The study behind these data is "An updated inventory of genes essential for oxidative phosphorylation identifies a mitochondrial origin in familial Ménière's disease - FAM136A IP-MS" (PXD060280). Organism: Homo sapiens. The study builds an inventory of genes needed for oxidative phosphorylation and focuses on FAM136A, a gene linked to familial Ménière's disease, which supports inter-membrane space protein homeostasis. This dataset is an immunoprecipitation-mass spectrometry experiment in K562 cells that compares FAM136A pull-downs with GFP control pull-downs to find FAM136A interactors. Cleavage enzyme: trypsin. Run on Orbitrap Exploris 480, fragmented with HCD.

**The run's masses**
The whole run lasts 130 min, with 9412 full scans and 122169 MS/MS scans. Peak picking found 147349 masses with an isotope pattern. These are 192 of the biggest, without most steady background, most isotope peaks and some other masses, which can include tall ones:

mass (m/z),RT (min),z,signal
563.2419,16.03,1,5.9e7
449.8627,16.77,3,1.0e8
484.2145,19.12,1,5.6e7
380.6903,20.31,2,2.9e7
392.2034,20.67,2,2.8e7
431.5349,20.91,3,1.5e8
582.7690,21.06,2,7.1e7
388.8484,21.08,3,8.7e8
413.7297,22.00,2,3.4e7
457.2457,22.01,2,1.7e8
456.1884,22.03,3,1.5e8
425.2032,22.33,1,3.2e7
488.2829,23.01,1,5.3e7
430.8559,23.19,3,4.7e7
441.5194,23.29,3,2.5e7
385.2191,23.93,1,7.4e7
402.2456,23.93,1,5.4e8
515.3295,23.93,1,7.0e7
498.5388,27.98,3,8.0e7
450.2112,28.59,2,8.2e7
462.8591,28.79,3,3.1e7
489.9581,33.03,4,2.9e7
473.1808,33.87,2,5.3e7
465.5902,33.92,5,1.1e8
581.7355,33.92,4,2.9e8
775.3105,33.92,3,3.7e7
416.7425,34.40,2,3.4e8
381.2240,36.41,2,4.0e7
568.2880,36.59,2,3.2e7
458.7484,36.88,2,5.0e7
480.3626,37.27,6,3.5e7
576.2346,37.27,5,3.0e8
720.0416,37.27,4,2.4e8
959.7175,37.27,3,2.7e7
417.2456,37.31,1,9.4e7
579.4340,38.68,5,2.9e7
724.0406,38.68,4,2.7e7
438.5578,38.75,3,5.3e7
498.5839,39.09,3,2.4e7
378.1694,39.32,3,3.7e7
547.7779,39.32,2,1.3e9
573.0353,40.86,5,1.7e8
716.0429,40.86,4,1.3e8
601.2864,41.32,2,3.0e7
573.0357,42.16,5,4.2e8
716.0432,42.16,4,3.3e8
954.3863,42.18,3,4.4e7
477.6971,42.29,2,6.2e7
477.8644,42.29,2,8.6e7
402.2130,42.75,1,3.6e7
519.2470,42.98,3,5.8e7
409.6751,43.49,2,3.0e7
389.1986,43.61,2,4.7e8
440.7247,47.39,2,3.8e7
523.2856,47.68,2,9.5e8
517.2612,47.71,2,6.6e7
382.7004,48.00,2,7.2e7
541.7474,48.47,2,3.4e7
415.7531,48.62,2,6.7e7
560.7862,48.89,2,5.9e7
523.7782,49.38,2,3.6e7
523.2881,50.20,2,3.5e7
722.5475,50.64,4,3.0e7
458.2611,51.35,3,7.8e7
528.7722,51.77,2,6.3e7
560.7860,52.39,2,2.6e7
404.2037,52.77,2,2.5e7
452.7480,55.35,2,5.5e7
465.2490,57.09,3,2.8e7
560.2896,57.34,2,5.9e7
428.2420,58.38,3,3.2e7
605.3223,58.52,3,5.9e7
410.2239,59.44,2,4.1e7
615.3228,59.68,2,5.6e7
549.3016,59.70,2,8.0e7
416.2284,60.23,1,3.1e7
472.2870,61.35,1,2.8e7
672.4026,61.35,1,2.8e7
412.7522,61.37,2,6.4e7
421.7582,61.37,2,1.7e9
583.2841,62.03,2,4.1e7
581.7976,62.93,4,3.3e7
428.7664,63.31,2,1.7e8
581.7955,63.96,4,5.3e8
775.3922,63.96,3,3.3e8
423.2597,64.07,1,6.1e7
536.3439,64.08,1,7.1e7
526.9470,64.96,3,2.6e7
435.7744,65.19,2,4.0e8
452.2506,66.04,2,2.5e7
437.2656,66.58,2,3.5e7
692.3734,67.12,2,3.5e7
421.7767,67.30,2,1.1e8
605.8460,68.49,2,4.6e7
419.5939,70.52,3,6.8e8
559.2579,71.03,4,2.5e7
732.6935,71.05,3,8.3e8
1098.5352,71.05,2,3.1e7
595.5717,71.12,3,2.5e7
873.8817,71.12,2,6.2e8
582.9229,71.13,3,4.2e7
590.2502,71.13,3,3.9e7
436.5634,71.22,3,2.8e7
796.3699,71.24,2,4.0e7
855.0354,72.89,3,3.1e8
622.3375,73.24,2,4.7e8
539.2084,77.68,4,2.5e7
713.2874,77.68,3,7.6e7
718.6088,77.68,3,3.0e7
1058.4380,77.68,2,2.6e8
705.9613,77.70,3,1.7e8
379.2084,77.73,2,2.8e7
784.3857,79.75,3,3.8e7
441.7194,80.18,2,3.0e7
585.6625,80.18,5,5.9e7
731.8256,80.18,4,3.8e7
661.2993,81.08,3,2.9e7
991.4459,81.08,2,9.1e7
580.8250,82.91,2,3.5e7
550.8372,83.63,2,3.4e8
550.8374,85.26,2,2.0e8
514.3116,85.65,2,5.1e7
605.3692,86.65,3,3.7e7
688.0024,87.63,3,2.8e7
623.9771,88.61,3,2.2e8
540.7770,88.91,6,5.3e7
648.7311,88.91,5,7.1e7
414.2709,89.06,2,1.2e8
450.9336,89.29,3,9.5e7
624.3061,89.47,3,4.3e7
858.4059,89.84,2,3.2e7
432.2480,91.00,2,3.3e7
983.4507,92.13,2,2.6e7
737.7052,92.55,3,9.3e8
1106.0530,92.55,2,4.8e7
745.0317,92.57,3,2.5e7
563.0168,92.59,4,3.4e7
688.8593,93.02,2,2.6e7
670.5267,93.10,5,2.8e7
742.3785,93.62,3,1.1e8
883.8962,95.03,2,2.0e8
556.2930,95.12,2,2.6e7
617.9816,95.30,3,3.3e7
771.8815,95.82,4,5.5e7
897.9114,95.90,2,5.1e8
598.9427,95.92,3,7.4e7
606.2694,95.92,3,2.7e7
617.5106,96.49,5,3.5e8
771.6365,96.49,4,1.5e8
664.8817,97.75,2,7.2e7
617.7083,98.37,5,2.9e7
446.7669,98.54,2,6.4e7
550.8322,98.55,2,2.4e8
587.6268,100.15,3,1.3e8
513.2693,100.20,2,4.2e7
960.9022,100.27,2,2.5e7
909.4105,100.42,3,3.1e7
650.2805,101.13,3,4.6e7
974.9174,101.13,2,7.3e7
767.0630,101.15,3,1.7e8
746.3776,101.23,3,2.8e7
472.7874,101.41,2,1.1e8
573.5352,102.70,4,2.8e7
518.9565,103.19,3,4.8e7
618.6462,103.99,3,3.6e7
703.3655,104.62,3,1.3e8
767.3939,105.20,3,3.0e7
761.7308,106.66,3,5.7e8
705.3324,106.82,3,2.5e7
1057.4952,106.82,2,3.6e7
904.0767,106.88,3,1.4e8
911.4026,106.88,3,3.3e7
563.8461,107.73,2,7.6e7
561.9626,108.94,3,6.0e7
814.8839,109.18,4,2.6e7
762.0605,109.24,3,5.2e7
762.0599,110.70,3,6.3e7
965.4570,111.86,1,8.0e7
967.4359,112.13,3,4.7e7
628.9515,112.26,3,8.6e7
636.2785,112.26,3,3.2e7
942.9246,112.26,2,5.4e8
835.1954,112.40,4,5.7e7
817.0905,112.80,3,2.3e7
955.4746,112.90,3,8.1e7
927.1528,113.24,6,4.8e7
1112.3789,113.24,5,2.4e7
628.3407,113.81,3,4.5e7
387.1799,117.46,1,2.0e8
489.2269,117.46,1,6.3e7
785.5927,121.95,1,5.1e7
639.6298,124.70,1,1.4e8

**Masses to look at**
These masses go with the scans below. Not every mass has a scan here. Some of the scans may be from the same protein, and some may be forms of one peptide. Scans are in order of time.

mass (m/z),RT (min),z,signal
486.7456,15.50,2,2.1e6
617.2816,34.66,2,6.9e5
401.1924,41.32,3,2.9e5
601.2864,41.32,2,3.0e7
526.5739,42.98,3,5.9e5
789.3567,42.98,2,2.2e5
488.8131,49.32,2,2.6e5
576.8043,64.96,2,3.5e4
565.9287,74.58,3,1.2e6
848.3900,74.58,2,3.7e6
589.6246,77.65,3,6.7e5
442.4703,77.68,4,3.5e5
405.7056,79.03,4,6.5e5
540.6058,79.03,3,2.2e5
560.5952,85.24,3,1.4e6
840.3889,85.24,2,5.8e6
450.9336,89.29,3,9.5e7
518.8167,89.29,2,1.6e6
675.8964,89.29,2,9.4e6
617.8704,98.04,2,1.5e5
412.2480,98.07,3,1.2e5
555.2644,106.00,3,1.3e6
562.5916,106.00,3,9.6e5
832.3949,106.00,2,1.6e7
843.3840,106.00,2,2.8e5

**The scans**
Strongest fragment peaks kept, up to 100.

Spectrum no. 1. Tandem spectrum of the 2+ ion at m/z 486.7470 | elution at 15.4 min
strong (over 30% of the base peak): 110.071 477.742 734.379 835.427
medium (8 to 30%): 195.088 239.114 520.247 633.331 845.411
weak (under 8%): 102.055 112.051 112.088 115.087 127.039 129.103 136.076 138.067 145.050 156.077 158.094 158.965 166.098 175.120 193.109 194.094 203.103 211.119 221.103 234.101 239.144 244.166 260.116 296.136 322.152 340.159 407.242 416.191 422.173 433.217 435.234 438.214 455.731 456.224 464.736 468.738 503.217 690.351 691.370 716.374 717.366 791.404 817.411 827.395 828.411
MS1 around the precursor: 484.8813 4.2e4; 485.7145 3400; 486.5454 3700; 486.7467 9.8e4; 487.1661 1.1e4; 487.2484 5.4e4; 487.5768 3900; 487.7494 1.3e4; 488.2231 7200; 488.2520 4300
Peak identities: 110.071 -> imm(H), 734.379 -> y6, 477.742 -> p-H2O^2, 835.427 -> y7, 239.114 -> b2, 633.331 -> y5, 221.103 -> b2-H2O, 211.119 -> a2, 716.374 -> y6-H2O, 129.103 -> y1-H2O, 817.411 -> y7-H2O, 322.152 -> b3-H2O, 112.088 -> imm(R-NH3), 340.159 -> b3, 203.103 -> internal TT
Candidate sequences:
1. HTTNDRTK, probability 45%
Protein: PHD finger protein 3 (PHF3, Q92576), if the peptide is right

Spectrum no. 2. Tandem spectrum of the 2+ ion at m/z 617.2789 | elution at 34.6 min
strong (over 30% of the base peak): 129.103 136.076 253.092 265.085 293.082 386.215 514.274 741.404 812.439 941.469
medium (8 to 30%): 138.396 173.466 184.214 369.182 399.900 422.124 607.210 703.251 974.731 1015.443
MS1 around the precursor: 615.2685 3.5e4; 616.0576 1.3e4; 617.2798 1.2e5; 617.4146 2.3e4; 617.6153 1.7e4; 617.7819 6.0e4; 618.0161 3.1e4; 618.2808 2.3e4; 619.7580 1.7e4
Peak identities: 386.215 -> y3, 293.082 -> b2, 265.085 -> a2, 741.404 -> y6, 812.439 -> y7, 514.274 -> y4, 941.469 -> y8, 607.210 -> b5, 703.251 -> b6-NH3, 422.124 -> b3
Candidate sequences:
1. M(+31.99)EEANIQPNR, probability 90%
Protein: Leucine-rich PPR motif-containing protein, mitochondrial (LRPPRC, P42704)

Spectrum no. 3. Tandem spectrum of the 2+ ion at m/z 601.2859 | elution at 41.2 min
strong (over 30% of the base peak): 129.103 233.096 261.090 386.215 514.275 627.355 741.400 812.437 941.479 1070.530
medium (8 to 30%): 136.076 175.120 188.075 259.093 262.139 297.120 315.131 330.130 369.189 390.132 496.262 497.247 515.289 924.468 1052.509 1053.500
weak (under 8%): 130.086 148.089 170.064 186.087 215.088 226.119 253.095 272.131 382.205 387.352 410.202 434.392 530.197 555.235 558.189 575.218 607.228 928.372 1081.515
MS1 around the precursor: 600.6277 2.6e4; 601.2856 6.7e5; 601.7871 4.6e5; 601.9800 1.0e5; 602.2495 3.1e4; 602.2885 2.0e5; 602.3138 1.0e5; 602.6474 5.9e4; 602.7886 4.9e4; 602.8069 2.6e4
Against scan 2, this peptide measures about 31.99 Da lighter. Recurring here: scan 2's y3, y4, y6, y7 and y8. Moved by the same mass: that scan's b2 to 261.090, b3 to 390.132, b5 to 575.218.
Peak identities: 941.479 -> y8, 386.215 -> y3, 233.096 -> a2, 812.437 -> y7, 261.090 -> b2, 741.400 -> y6, 514.275 -> y4, 627.355 -> y5, 1070.530 -> y9, 390.132 -> b3, 175.120 -> y1, 369.189 -> y3-NH3, 497.247 -> y4-NH3, 924.468 -> y8-NH3, 297.120 -> internal EAN-H2O, 496.262 -> y4-H2O, 1053.500 -> y9-NH3, 259.093 -> internal EE, 330.130 -> internal EEA, 1052.509 -> y9-H2O, 315.131 -> internal EAN, 226.119 -> internal QP, 558.189 -> b5-NH3, 575.218 -> b5, 186.087 -> internal AN, 272.131 -> y2-NH3
Candidate sequences:
1. MEEANIQPNR, probability 99%
Protein: Leucine-rich PPR motif-containing protein, mitochondrial (LRPPRC, P42704)

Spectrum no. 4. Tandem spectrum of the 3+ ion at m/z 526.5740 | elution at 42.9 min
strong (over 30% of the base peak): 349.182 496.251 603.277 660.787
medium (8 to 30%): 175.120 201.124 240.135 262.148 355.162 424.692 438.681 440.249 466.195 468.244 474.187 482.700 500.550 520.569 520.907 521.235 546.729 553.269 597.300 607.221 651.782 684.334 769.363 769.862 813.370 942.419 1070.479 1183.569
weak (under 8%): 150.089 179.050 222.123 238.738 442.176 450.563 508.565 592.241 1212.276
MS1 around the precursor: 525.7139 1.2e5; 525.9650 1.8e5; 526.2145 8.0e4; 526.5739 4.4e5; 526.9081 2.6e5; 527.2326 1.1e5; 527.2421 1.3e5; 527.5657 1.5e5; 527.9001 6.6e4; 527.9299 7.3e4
Peak identities: 660.787 -> y11^2, 496.251 -> y4, 349.182 -> y3, 603.277 -> y10^2, 684.334 -> y6, 240.135 -> b2-H2O, 597.300 -> y5, 355.162 -> b3-H2O, 438.681 -> b7-H2O^2, 520.907 -> p-NH3^3, 520.569 -> p-H2O^3, 546.729 -> y9^2, 813.370 -> y7, 262.148 -> y2, 175.120 -> y1, 474.187 -> y8-NH3^2, 468.244 -> b4-H2O, 482.700 -> y8^2, 651.782 -> y11-H2O^2
Candidate sequences:
1. EKDIQEESTFSSR and a sodium ion in place of a proton (+21.982 Da), position not fixed by the fragments, probability 90%
Protein: Leucine-rich PPR motif-containing protein, mitochondrial (LRPPRC, P42704)

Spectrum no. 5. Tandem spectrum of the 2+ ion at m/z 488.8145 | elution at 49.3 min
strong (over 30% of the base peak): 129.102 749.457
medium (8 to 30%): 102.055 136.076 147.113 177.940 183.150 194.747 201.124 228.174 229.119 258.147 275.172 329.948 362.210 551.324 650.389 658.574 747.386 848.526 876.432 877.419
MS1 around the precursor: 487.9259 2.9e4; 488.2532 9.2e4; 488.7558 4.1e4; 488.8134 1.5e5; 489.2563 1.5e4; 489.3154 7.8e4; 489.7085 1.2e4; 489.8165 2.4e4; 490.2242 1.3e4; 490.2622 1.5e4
Peak identities: 129.102 -> y1-H2O, 749.457 -> y6, 848.526 -> y7, 551.324 -> y4, 136.076 -> imm(Y), 650.389 -> y5, 147.113 -> y1, 258.147 -> y2-NH3, 362.210 -> internal VVY, 275.172 -> y2, 228.174 -> b2
Candidate sequences:
1. KVVVYLQK, probability 99%
Protein: Dipeptidyl peptidase 1 (CTSC, P53634)

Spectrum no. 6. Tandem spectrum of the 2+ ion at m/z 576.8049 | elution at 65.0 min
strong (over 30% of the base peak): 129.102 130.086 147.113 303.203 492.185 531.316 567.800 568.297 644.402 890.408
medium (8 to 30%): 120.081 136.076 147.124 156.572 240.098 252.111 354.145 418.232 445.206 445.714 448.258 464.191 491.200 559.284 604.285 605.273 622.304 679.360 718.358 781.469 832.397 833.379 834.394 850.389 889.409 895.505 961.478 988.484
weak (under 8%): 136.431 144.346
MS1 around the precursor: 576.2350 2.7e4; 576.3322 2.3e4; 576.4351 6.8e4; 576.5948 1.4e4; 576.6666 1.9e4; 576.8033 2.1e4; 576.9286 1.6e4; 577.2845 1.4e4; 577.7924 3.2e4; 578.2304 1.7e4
Peak identities: 129.102 -> y1-H2O, 147.113 -> y1, 568.297 -> p-NH3^2, 567.800 -> p-H2O^2, 130.086 -> y1-NH3, 303.203 -> y3, 492.185 -> b4-NH3, 644.402 -> y6, 890.408 -> b8-NH3, 531.316 -> y5, 605.273 -> b5-NH3, 895.505 -> y8, 833.379 -> b7-NH3, 418.232 -> y4, 832.397 -> b7-H2O, 491.200 -> b4-H2O, 252.111 -> internal NH, 889.409 -> b8-H2O, 781.469 -> y7, 604.285 -> b5-H2O, 445.206 -> b8-H2O^2, 240.098 -> b2-H2O, 448.258 -> y8^2, 988.484 -> b9-H2O, 850.389 -> b7, 622.304 -> b5, 718.358 -> b6-NH3, 354.145 -> b3-H2O, 445.714 -> b8-NH3^2
Candidate sequences:
1. QENHIIDGVK, probability 99%
Protein: SRA stem-loop-interacting RNA-binding protein, mitochondrial (SLIRP, Q9GZT3)

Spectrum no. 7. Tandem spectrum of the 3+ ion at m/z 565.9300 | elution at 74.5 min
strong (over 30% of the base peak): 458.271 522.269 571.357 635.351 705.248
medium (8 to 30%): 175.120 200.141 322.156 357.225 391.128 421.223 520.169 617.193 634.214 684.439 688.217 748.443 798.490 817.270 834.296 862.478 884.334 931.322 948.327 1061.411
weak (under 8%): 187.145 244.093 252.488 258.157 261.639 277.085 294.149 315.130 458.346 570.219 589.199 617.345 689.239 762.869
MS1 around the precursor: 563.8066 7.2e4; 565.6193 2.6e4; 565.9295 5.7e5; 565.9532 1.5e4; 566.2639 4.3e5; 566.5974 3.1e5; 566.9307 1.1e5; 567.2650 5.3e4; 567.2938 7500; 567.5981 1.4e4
Peak identities: 635.351 -> y5, 522.269 -> y4, 571.357 -> y5-CH4SO, 458.271 -> y4-CH4SO, 705.248 -> b7, 948.327 -> b9, 634.214 -> b6, 688.217 -> b7-NH3, 834.296 -> b8, 175.120 -> y1, 421.223 -> y3, 391.128 -> b4, 931.322 -> b9-NH3, 684.439 -> y6-CH4SO, 357.225 -> y3-CH4SO, 617.193 -> b6-NH3, 862.478 -> y7, 322.156 -> y2, 748.443 -> y6, 884.334 -> b9-CH4SO, 1061.411 -> b10, 520.169 -> b5, 817.270 -> b8-NH3, 258.157 -> y2-CH4SO, 570.219 -> b6-CH4SO, 315.130 -> internal ENA, 244.093 -> b3, 261.639 -> y4^2, 277.085 -> internal M(+15.99)E, 617.345 -> y5-H2O
Candidate sequences:
1. AGDM(+15.99)ENAENILTVM(+15.99)R, probability 99%
Protein: Leucine-rich PPR motif-containing protein, mitochondrial (LRPPRC, P42704)

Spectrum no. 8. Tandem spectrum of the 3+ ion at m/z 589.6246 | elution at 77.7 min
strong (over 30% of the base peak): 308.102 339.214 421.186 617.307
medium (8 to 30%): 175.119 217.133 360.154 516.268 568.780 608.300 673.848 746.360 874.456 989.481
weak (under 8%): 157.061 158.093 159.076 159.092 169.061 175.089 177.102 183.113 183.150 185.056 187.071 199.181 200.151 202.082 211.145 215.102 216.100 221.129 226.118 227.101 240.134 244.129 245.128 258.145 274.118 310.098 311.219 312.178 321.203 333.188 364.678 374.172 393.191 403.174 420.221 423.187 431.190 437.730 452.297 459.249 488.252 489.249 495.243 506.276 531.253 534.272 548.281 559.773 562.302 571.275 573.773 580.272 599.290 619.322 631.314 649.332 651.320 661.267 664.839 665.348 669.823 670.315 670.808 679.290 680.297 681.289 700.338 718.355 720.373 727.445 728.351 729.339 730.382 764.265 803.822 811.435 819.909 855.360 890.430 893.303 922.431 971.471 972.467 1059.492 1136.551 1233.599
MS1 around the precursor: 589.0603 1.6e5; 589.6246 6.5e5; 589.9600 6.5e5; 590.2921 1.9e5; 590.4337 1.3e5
Peak identities: 421.186 -> b3, 308.102 -> b2, 746.360 -> y6, 989.481 -> y8, 175.119 -> y1, 217.133 -> internal PF-CO, 673.848 -> y11^2, 516.268 -> y4, 874.456 -> y7, 608.300 -> y10-H2O^2, 360.154 -> internal PFD, 568.780 -> y9^2, 1136.551 -> y9, 495.243 -> y8^2, 245.128 -> internal PF, 437.730 -> y7^2, 393.191 -> a3, 488.252 -> internal PFDK, 534.272 -> b4, 244.129 -> internal DK, 312.178 -> y2, 728.351 -> b12^2, 506.276 -> a4, 1233.599 -> y10, 159.076 -> internal TG, 459.249 -> y3, 240.134 -> internal KE-H2O, 730.382 -> y12^2, 403.174 -> b3-H2O, 729.339 -> y6-NH3, 664.839 -> y11-H2O^2, 364.678 -> y6-H2O^2, 559.773 -> y9-H2O^2, 183.150 -> internal LP-CO, 158.093 -> y1-NH3, 211.145 -> internal LP, 971.471 -> y8-H2O, 258.145 -> internal KE
Candidate sequences:
1. RC(+47.98)ILPFDKETGFHR, probability 85%
Protein: SRA stem-loop-interacting RNA-binding protein, mitochondrial (SLIRP, Q9GZT3)

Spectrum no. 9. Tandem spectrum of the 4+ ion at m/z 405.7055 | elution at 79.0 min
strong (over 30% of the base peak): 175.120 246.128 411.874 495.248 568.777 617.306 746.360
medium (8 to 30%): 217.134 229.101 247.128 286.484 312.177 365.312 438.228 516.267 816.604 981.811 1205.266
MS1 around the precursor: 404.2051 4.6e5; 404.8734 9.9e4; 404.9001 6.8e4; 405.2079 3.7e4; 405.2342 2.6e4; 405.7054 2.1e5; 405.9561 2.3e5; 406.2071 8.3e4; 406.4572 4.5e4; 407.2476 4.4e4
Compared with scan 8, the neutral mass is about 147.06 Da lighter. Recurring here: scan 8's y1, y2, y4, y8^2 and y9^2.
Peak identities: 617.306 -> y5, 246.128 -> a2, 411.874 -> y10^3, 746.360 -> b6, 568.777 -> y9^2, 175.120 -> y1, 495.248 -> y8^2, 516.267 -> y4, 312.177 -> y2
Candidate sequences:
1. C(+57.02)ILPFDKETGFHR, probability 99%
Protein: SRA stem-loop-interacting RNA-binding protein, mitochondrial (SLIRP, Q9GZT3)

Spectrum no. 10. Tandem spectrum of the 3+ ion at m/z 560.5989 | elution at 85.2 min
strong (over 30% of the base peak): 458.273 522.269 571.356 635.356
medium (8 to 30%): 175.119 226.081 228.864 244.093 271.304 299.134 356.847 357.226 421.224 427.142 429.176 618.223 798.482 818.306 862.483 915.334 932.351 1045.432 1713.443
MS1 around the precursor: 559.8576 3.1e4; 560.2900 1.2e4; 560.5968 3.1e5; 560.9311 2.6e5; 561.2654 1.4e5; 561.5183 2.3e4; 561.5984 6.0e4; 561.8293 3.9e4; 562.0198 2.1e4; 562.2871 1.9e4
Compared with scan 7, this peptide measures about 15.99 Da lighter. Shared peaks include that scan's b3, y1, y3, y4, y5 and y7. Shifted by that mass: scan 7's b6 to 618.223, b8 to 818.306, b9 to 932.351, b10 to 1045.432.
Peak identities: 522.269 -> y4, 458.273 -> y4-CH4SO, 635.356 -> y5, 571.356 -> y5-CH4SO, 244.093 -> b3, 932.351 -> b9, 421.224 -> y3, 798.482 -> y7-CH4SO, 175.119 -> y1, 1045.432 -> b10, 818.306 -> b8, 862.483 -> y7, 618.223 -> b6, 357.226 -> y3-CH4SO, 429.176 -> internal NAEN, 226.081 -> b3-H2O
Candidate sequences:
1. AGDMENAENILTVM(+15.99)R, probability 99%
Protein: Leucine-rich PPR motif-containing protein, mitochondrial (LRPPRC, P42704)

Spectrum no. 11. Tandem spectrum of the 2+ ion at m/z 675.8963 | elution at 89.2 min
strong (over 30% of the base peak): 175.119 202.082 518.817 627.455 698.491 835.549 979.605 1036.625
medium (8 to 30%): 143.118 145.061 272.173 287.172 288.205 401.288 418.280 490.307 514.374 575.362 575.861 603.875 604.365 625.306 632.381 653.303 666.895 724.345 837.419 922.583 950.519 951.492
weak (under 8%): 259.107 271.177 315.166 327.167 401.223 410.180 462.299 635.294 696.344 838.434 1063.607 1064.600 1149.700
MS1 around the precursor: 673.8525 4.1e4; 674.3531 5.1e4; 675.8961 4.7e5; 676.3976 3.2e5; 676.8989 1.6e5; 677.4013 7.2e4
Peak identities: 1036.625 -> y10, 698.491 -> y6, 518.817 -> y10^2, 202.082 -> b3, 835.549 -> y7, 627.455 -> y5, 175.119 -> y1, 979.605 -> y9, 922.583 -> y8, 603.875 -> y12^2, 287.172 -> a4, 418.280 -> y7^2, 514.374 -> y4, 666.895 -> p-H2O^2, 632.381 -> y13^2, 575.861 -> y11^2+i, 401.288 -> y3, 490.307 -> y9^2, 724.345 -> b9, 653.303 -> b8, 950.519 -> b11, 625.306 -> a8, 288.205 -> y2, 575.362 -> y11^2, 837.419 -> b10, 145.061 -> b2, 315.166 -> b4, 271.177 -> y2-NH3, 635.294 -> b8-H2O, 1063.607 -> b12, 696.344 -> a9, 1149.700 -> y11
Candidate sequences:
1. SGGLGGSHALLLLR, probability 99%
Protein: Leucine-rich PPR motif-containing protein, mitochondrial (LRPPRC, P42704)

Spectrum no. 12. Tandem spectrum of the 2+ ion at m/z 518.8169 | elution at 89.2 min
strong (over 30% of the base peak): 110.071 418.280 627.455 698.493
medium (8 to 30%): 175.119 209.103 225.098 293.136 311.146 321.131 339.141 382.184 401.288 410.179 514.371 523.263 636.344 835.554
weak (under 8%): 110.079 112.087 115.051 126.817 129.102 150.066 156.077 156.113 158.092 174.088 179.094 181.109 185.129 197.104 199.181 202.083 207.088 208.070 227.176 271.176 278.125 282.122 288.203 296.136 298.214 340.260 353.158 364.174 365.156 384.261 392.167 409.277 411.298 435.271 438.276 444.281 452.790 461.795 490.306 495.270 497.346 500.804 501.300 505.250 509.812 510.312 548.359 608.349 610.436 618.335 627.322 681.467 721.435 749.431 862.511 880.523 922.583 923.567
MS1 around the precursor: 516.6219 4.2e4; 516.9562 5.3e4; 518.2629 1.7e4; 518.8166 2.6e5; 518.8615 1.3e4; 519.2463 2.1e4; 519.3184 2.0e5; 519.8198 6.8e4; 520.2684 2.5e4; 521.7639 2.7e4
Against scan 11, the neutral mass is about 314.16 Da lighter. The two peak together, so the shorter may have broken off the longer in the ion source. The peaks in common include scan 11's y3, y4, y5, y6, y7, y7^2, y8 and y9^2. Moved by the same mass: scan 11's b8 to 339.141 (b4 here), b9 to 410.179 (b5 here), b10 to 523.263 (b6 here), b12 to 749.431 (b8 here).
Peak identities: 698.493 -> y6, 627.455 -> y5, 110.071 -> imm(H), 418.280 -> y7^2, 175.119 -> y1, 514.371 -> y4, 311.146 -> a4, 410.179 -> b5, 339.141 -> b4, 382.184 -> a5, 401.288 -> y3, 523.263 -> b6, 835.554 -> y7, 209.103 -> internal HA, 636.344 -> b7, 225.098 -> internal SH, 321.131 -> b4-H2O, 461.795 -> y8^2, 510.312 -> p-H2O^2+i, 749.431 -> b8, 509.812 -> p-H2O^2, 288.203 -> y2, 271.176 -> y2-NH3, 197.104 -> internal SH-CO, 490.306 -> y9^2, 452.790 -> y8-H2O^2, 495.270 -> a6, 392.167 -> b5-H2O, 207.088 -> internal SH-H2O, 296.136 -> internal SHA, 158.092 -> y1-NH3, 181.109 -> internal HA-CO, 227.176 -> internal LL, 435.271 -> internal HALL, 384.261 -> y3-NH3, 298.214 -> internal ALL, 202.083 -> b3, 922.583 -> y8, 278.125 -> internal SHA-H2O, 608.349 -> a7, 862.511 -> b9, 505.250 -> b6-H2O, 721.435 -> a8, 174.088 -> a3, 199.181 -> internal LL-CO, 340.260 -> internal LLL, 282.122 -> internal GSH, 681.467 -> y6-NH3, 411.298 -> internal ALLL, 115.051 -> b2, 497.346 -> y4-NH3, 185.129 -> internal AL, 112.087 -> imm(R-NH3), 353.158 -> internal GSHA, 618.335 -> b7-H2O
Candidate sequences:
1. GGSHALLLLR, probability 99%
Protein: Leucine-rich PPR motif-containing protein, mitochondrial (LRPPRC, P42704)

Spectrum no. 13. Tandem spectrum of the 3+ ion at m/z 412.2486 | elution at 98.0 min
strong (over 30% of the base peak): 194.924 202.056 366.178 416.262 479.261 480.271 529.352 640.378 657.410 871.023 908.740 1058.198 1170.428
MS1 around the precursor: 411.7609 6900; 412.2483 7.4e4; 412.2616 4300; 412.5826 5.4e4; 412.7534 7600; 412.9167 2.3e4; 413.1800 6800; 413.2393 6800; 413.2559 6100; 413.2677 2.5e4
Peak identities: 479.261 -> b4, 416.262 -> y3, 529.352 -> y4, 640.378 -> y5-NH3, 657.410 -> y5, 366.178 -> b3
Candidate sequences:
1. HLDLVQLIQR, probability 99%
Protein: Small ribosomal subunit protein mS27 (MRPS27, Q92552)

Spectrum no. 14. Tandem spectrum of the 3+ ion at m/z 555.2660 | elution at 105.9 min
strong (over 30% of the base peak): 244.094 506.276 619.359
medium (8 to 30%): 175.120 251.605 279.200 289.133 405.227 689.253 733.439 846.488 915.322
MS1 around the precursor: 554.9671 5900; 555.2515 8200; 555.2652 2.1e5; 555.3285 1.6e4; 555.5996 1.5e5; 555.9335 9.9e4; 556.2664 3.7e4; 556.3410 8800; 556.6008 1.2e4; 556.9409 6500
Compared with scan 10, this peptide measures about 16.00 Da lighter. The peaks in common include scan 10's b3 and y1. Shifted by that mass: that scan's y3 to 405.227, y4 to 506.276, y5 to 619.359, y7 to 846.488.
Peak identities: 506.276 -> y4, 619.359 -> y5, 244.094 -> b3, 175.120 -> y1, 405.227 -> y3, 846.488 -> y7, 689.253 -> b7, 915.322 -> b9-NH3, 289.133 -> y2-NH3
Candidate sequences:
1. AGDMENAENILTVMR, probability 99%
Protein: Leucine-rich PPR motif-containing protein, mitochondrial (LRPPRC, P42704)

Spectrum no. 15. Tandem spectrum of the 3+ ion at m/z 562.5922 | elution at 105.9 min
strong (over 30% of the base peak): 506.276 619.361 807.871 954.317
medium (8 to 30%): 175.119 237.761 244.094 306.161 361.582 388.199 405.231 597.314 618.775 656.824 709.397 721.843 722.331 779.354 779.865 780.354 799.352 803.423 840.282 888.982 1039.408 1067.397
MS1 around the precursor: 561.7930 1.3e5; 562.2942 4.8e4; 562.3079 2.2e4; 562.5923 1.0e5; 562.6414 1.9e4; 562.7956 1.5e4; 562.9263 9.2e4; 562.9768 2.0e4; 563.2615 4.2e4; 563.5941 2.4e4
Relative to scan 14, this peptide measures about 21.98 Da heavier. Recurring here: scan 14's b3, y1, y3, y4 and y5.
Peak identities: 506.276 -> y4, 619.361 -> y5, 954.317 -> b9, 807.871 -> y14^2, 175.119 -> y1, 1039.408 -> a10, 840.282 -> b8, 721.843 -> y12^2, 405.231 -> y3, 1067.397 -> b10, 244.094 -> b3, 779.354 -> y13^2, 306.161 -> y2, 799.352 -> y14-NH3^2, 388.199 -> y3-NH3
Candidate sequences:
1. AGDMENAENILTVMR with a sodium ion in place of a proton (+21.982 Da) (unlocalised), probability 90%
Protein: Leucine-rich PPR motif-containing protein, mitochondrial (LRPPRC, P42704)

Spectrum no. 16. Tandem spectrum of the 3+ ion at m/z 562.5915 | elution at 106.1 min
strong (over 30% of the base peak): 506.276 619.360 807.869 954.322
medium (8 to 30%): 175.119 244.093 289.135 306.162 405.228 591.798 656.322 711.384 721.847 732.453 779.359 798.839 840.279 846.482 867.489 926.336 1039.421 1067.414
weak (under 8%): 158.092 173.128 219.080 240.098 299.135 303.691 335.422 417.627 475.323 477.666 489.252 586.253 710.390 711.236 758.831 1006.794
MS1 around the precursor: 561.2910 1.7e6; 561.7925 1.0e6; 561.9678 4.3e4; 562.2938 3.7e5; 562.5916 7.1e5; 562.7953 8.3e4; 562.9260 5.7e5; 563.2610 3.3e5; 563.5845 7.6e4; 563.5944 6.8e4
The same precursor as scan 15 and at about the same time. A modification may sit on another residue here, which would move the fragments between the two sites. The peaks in common include that scan's y1, y2, y3, y4, y5, y12^2, y13^2 and y14^2.
Peak identities: 506.276 -> y4, 619.360 -> y5, 954.322 -> b9, 807.869 -> y14^2, 721.847 -> y12^2, 175.119 -> y1, 840.279 -> b8, 779.359 -> y13^2, 244.093 -> b3, 1067.414 -> b10, 405.228 -> y3, 1039.421 -> a10, 306.162 -> y2, 926.336 -> a9, 289.135 -> y2-NH3, 656.322 -> y11^2, 732.453 -> y6, 846.482 -> y7, 591.798 -> y10^2, 489.252 -> y4-NH3, 158.092 -> y1-NH3
Candidate sequences:
1. AGDMENAENILTVMR with a sodium ion in place of a proton (+21.982 Da); the site is not settled, probability 90%
Protein: Leucine-rich PPR motif-containing protein, mitochondrial (LRPPRC, P42704)

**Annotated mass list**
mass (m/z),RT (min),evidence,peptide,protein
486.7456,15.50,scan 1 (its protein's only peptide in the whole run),HTTNDRTK (only a guess),"PHF3, if the peptide is right (rests on one peptide)"
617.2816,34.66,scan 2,M(+31.99)EEANIQPNR,LRPPRC
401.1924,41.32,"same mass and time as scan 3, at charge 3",MEEANIQPNR,LRPPRC
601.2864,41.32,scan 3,MEEANIQPNR,LRPPRC
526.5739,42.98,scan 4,"EKDIQEESTFSSR plus a sodium ion in place of a proton (+21.982 Da), site not determined",LRPPRC
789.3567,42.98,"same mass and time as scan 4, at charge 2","EKDIQEESTFSSR and a sodium ion in place of a proton (+21.982 Da), position not fixed by the fragments",LRPPRC
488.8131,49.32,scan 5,KVVVYLQK,CTSC
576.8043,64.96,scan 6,QENHIIDGVK,SLIRP
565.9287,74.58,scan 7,AGDM(+15.99)ENAENILTVM(+15.99)R,LRPPRC
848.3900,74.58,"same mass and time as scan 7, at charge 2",AGDM(+15.99)ENAENILTVM(+15.99)R,LRPPRC
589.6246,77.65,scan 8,RC(+47.98)ILPFDKETGFHR,SLIRP
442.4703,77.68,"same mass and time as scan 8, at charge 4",RC(+47.98)ILPFDKETGFHR,SLIRP
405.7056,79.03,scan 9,C(+57.02)ILPFDKETGFHR,SLIRP
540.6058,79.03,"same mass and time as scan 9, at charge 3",C(+57.02)ILPFDKETGFHR,SLIRP
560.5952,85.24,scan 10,AGDMENAENILTVM(+15.99)R,LRPPRC
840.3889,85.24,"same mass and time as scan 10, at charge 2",AGDMENAENILTVM(+15.99)R,LRPPRC
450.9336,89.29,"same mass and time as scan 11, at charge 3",SGGLGGSHALLLLR,LRPPRC
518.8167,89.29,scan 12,GGSHALLLLR,LRPPRC
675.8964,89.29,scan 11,SGGLGGSHALLLLR,LRPPRC
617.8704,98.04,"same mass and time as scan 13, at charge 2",HLDLVQLIQR,MRPS27
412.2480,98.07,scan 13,HLDLVQLIQR,MRPS27
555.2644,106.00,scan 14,AGDMENAENILTVMR,LRPPRC
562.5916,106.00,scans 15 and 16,AGDMENAENILTVMR with a sodium ion in place of a proton (+21.982 Da) (unlocalised),LRPPRC
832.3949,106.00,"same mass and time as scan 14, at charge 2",AGDMENAENILTVMR,LRPPRC
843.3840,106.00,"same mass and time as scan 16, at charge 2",AGDMENAENILTVMR with a sodium ion in place of a proton (+21.982 Da); the site is not settled,LRPPRC

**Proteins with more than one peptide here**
- Scans 2, 3, 4, 7, 10, 11, 12, 14, 15 and 16: 5 peptides of Leucine-rich PPR motif-containing protein, mitochondrial (LRPPRC, P42704). These scans cover residues 65-77, 115-128, 188-197 and 245-259 of its 1394 residues.
- Scans 6, 8 and 9: 3 peptides of SRA stem-loop-interacting RNA-binding protein, mitochondrial (SLIRP, Q9GZT3). These scans cover residues 47-60 and 79-88 of its 109 residues.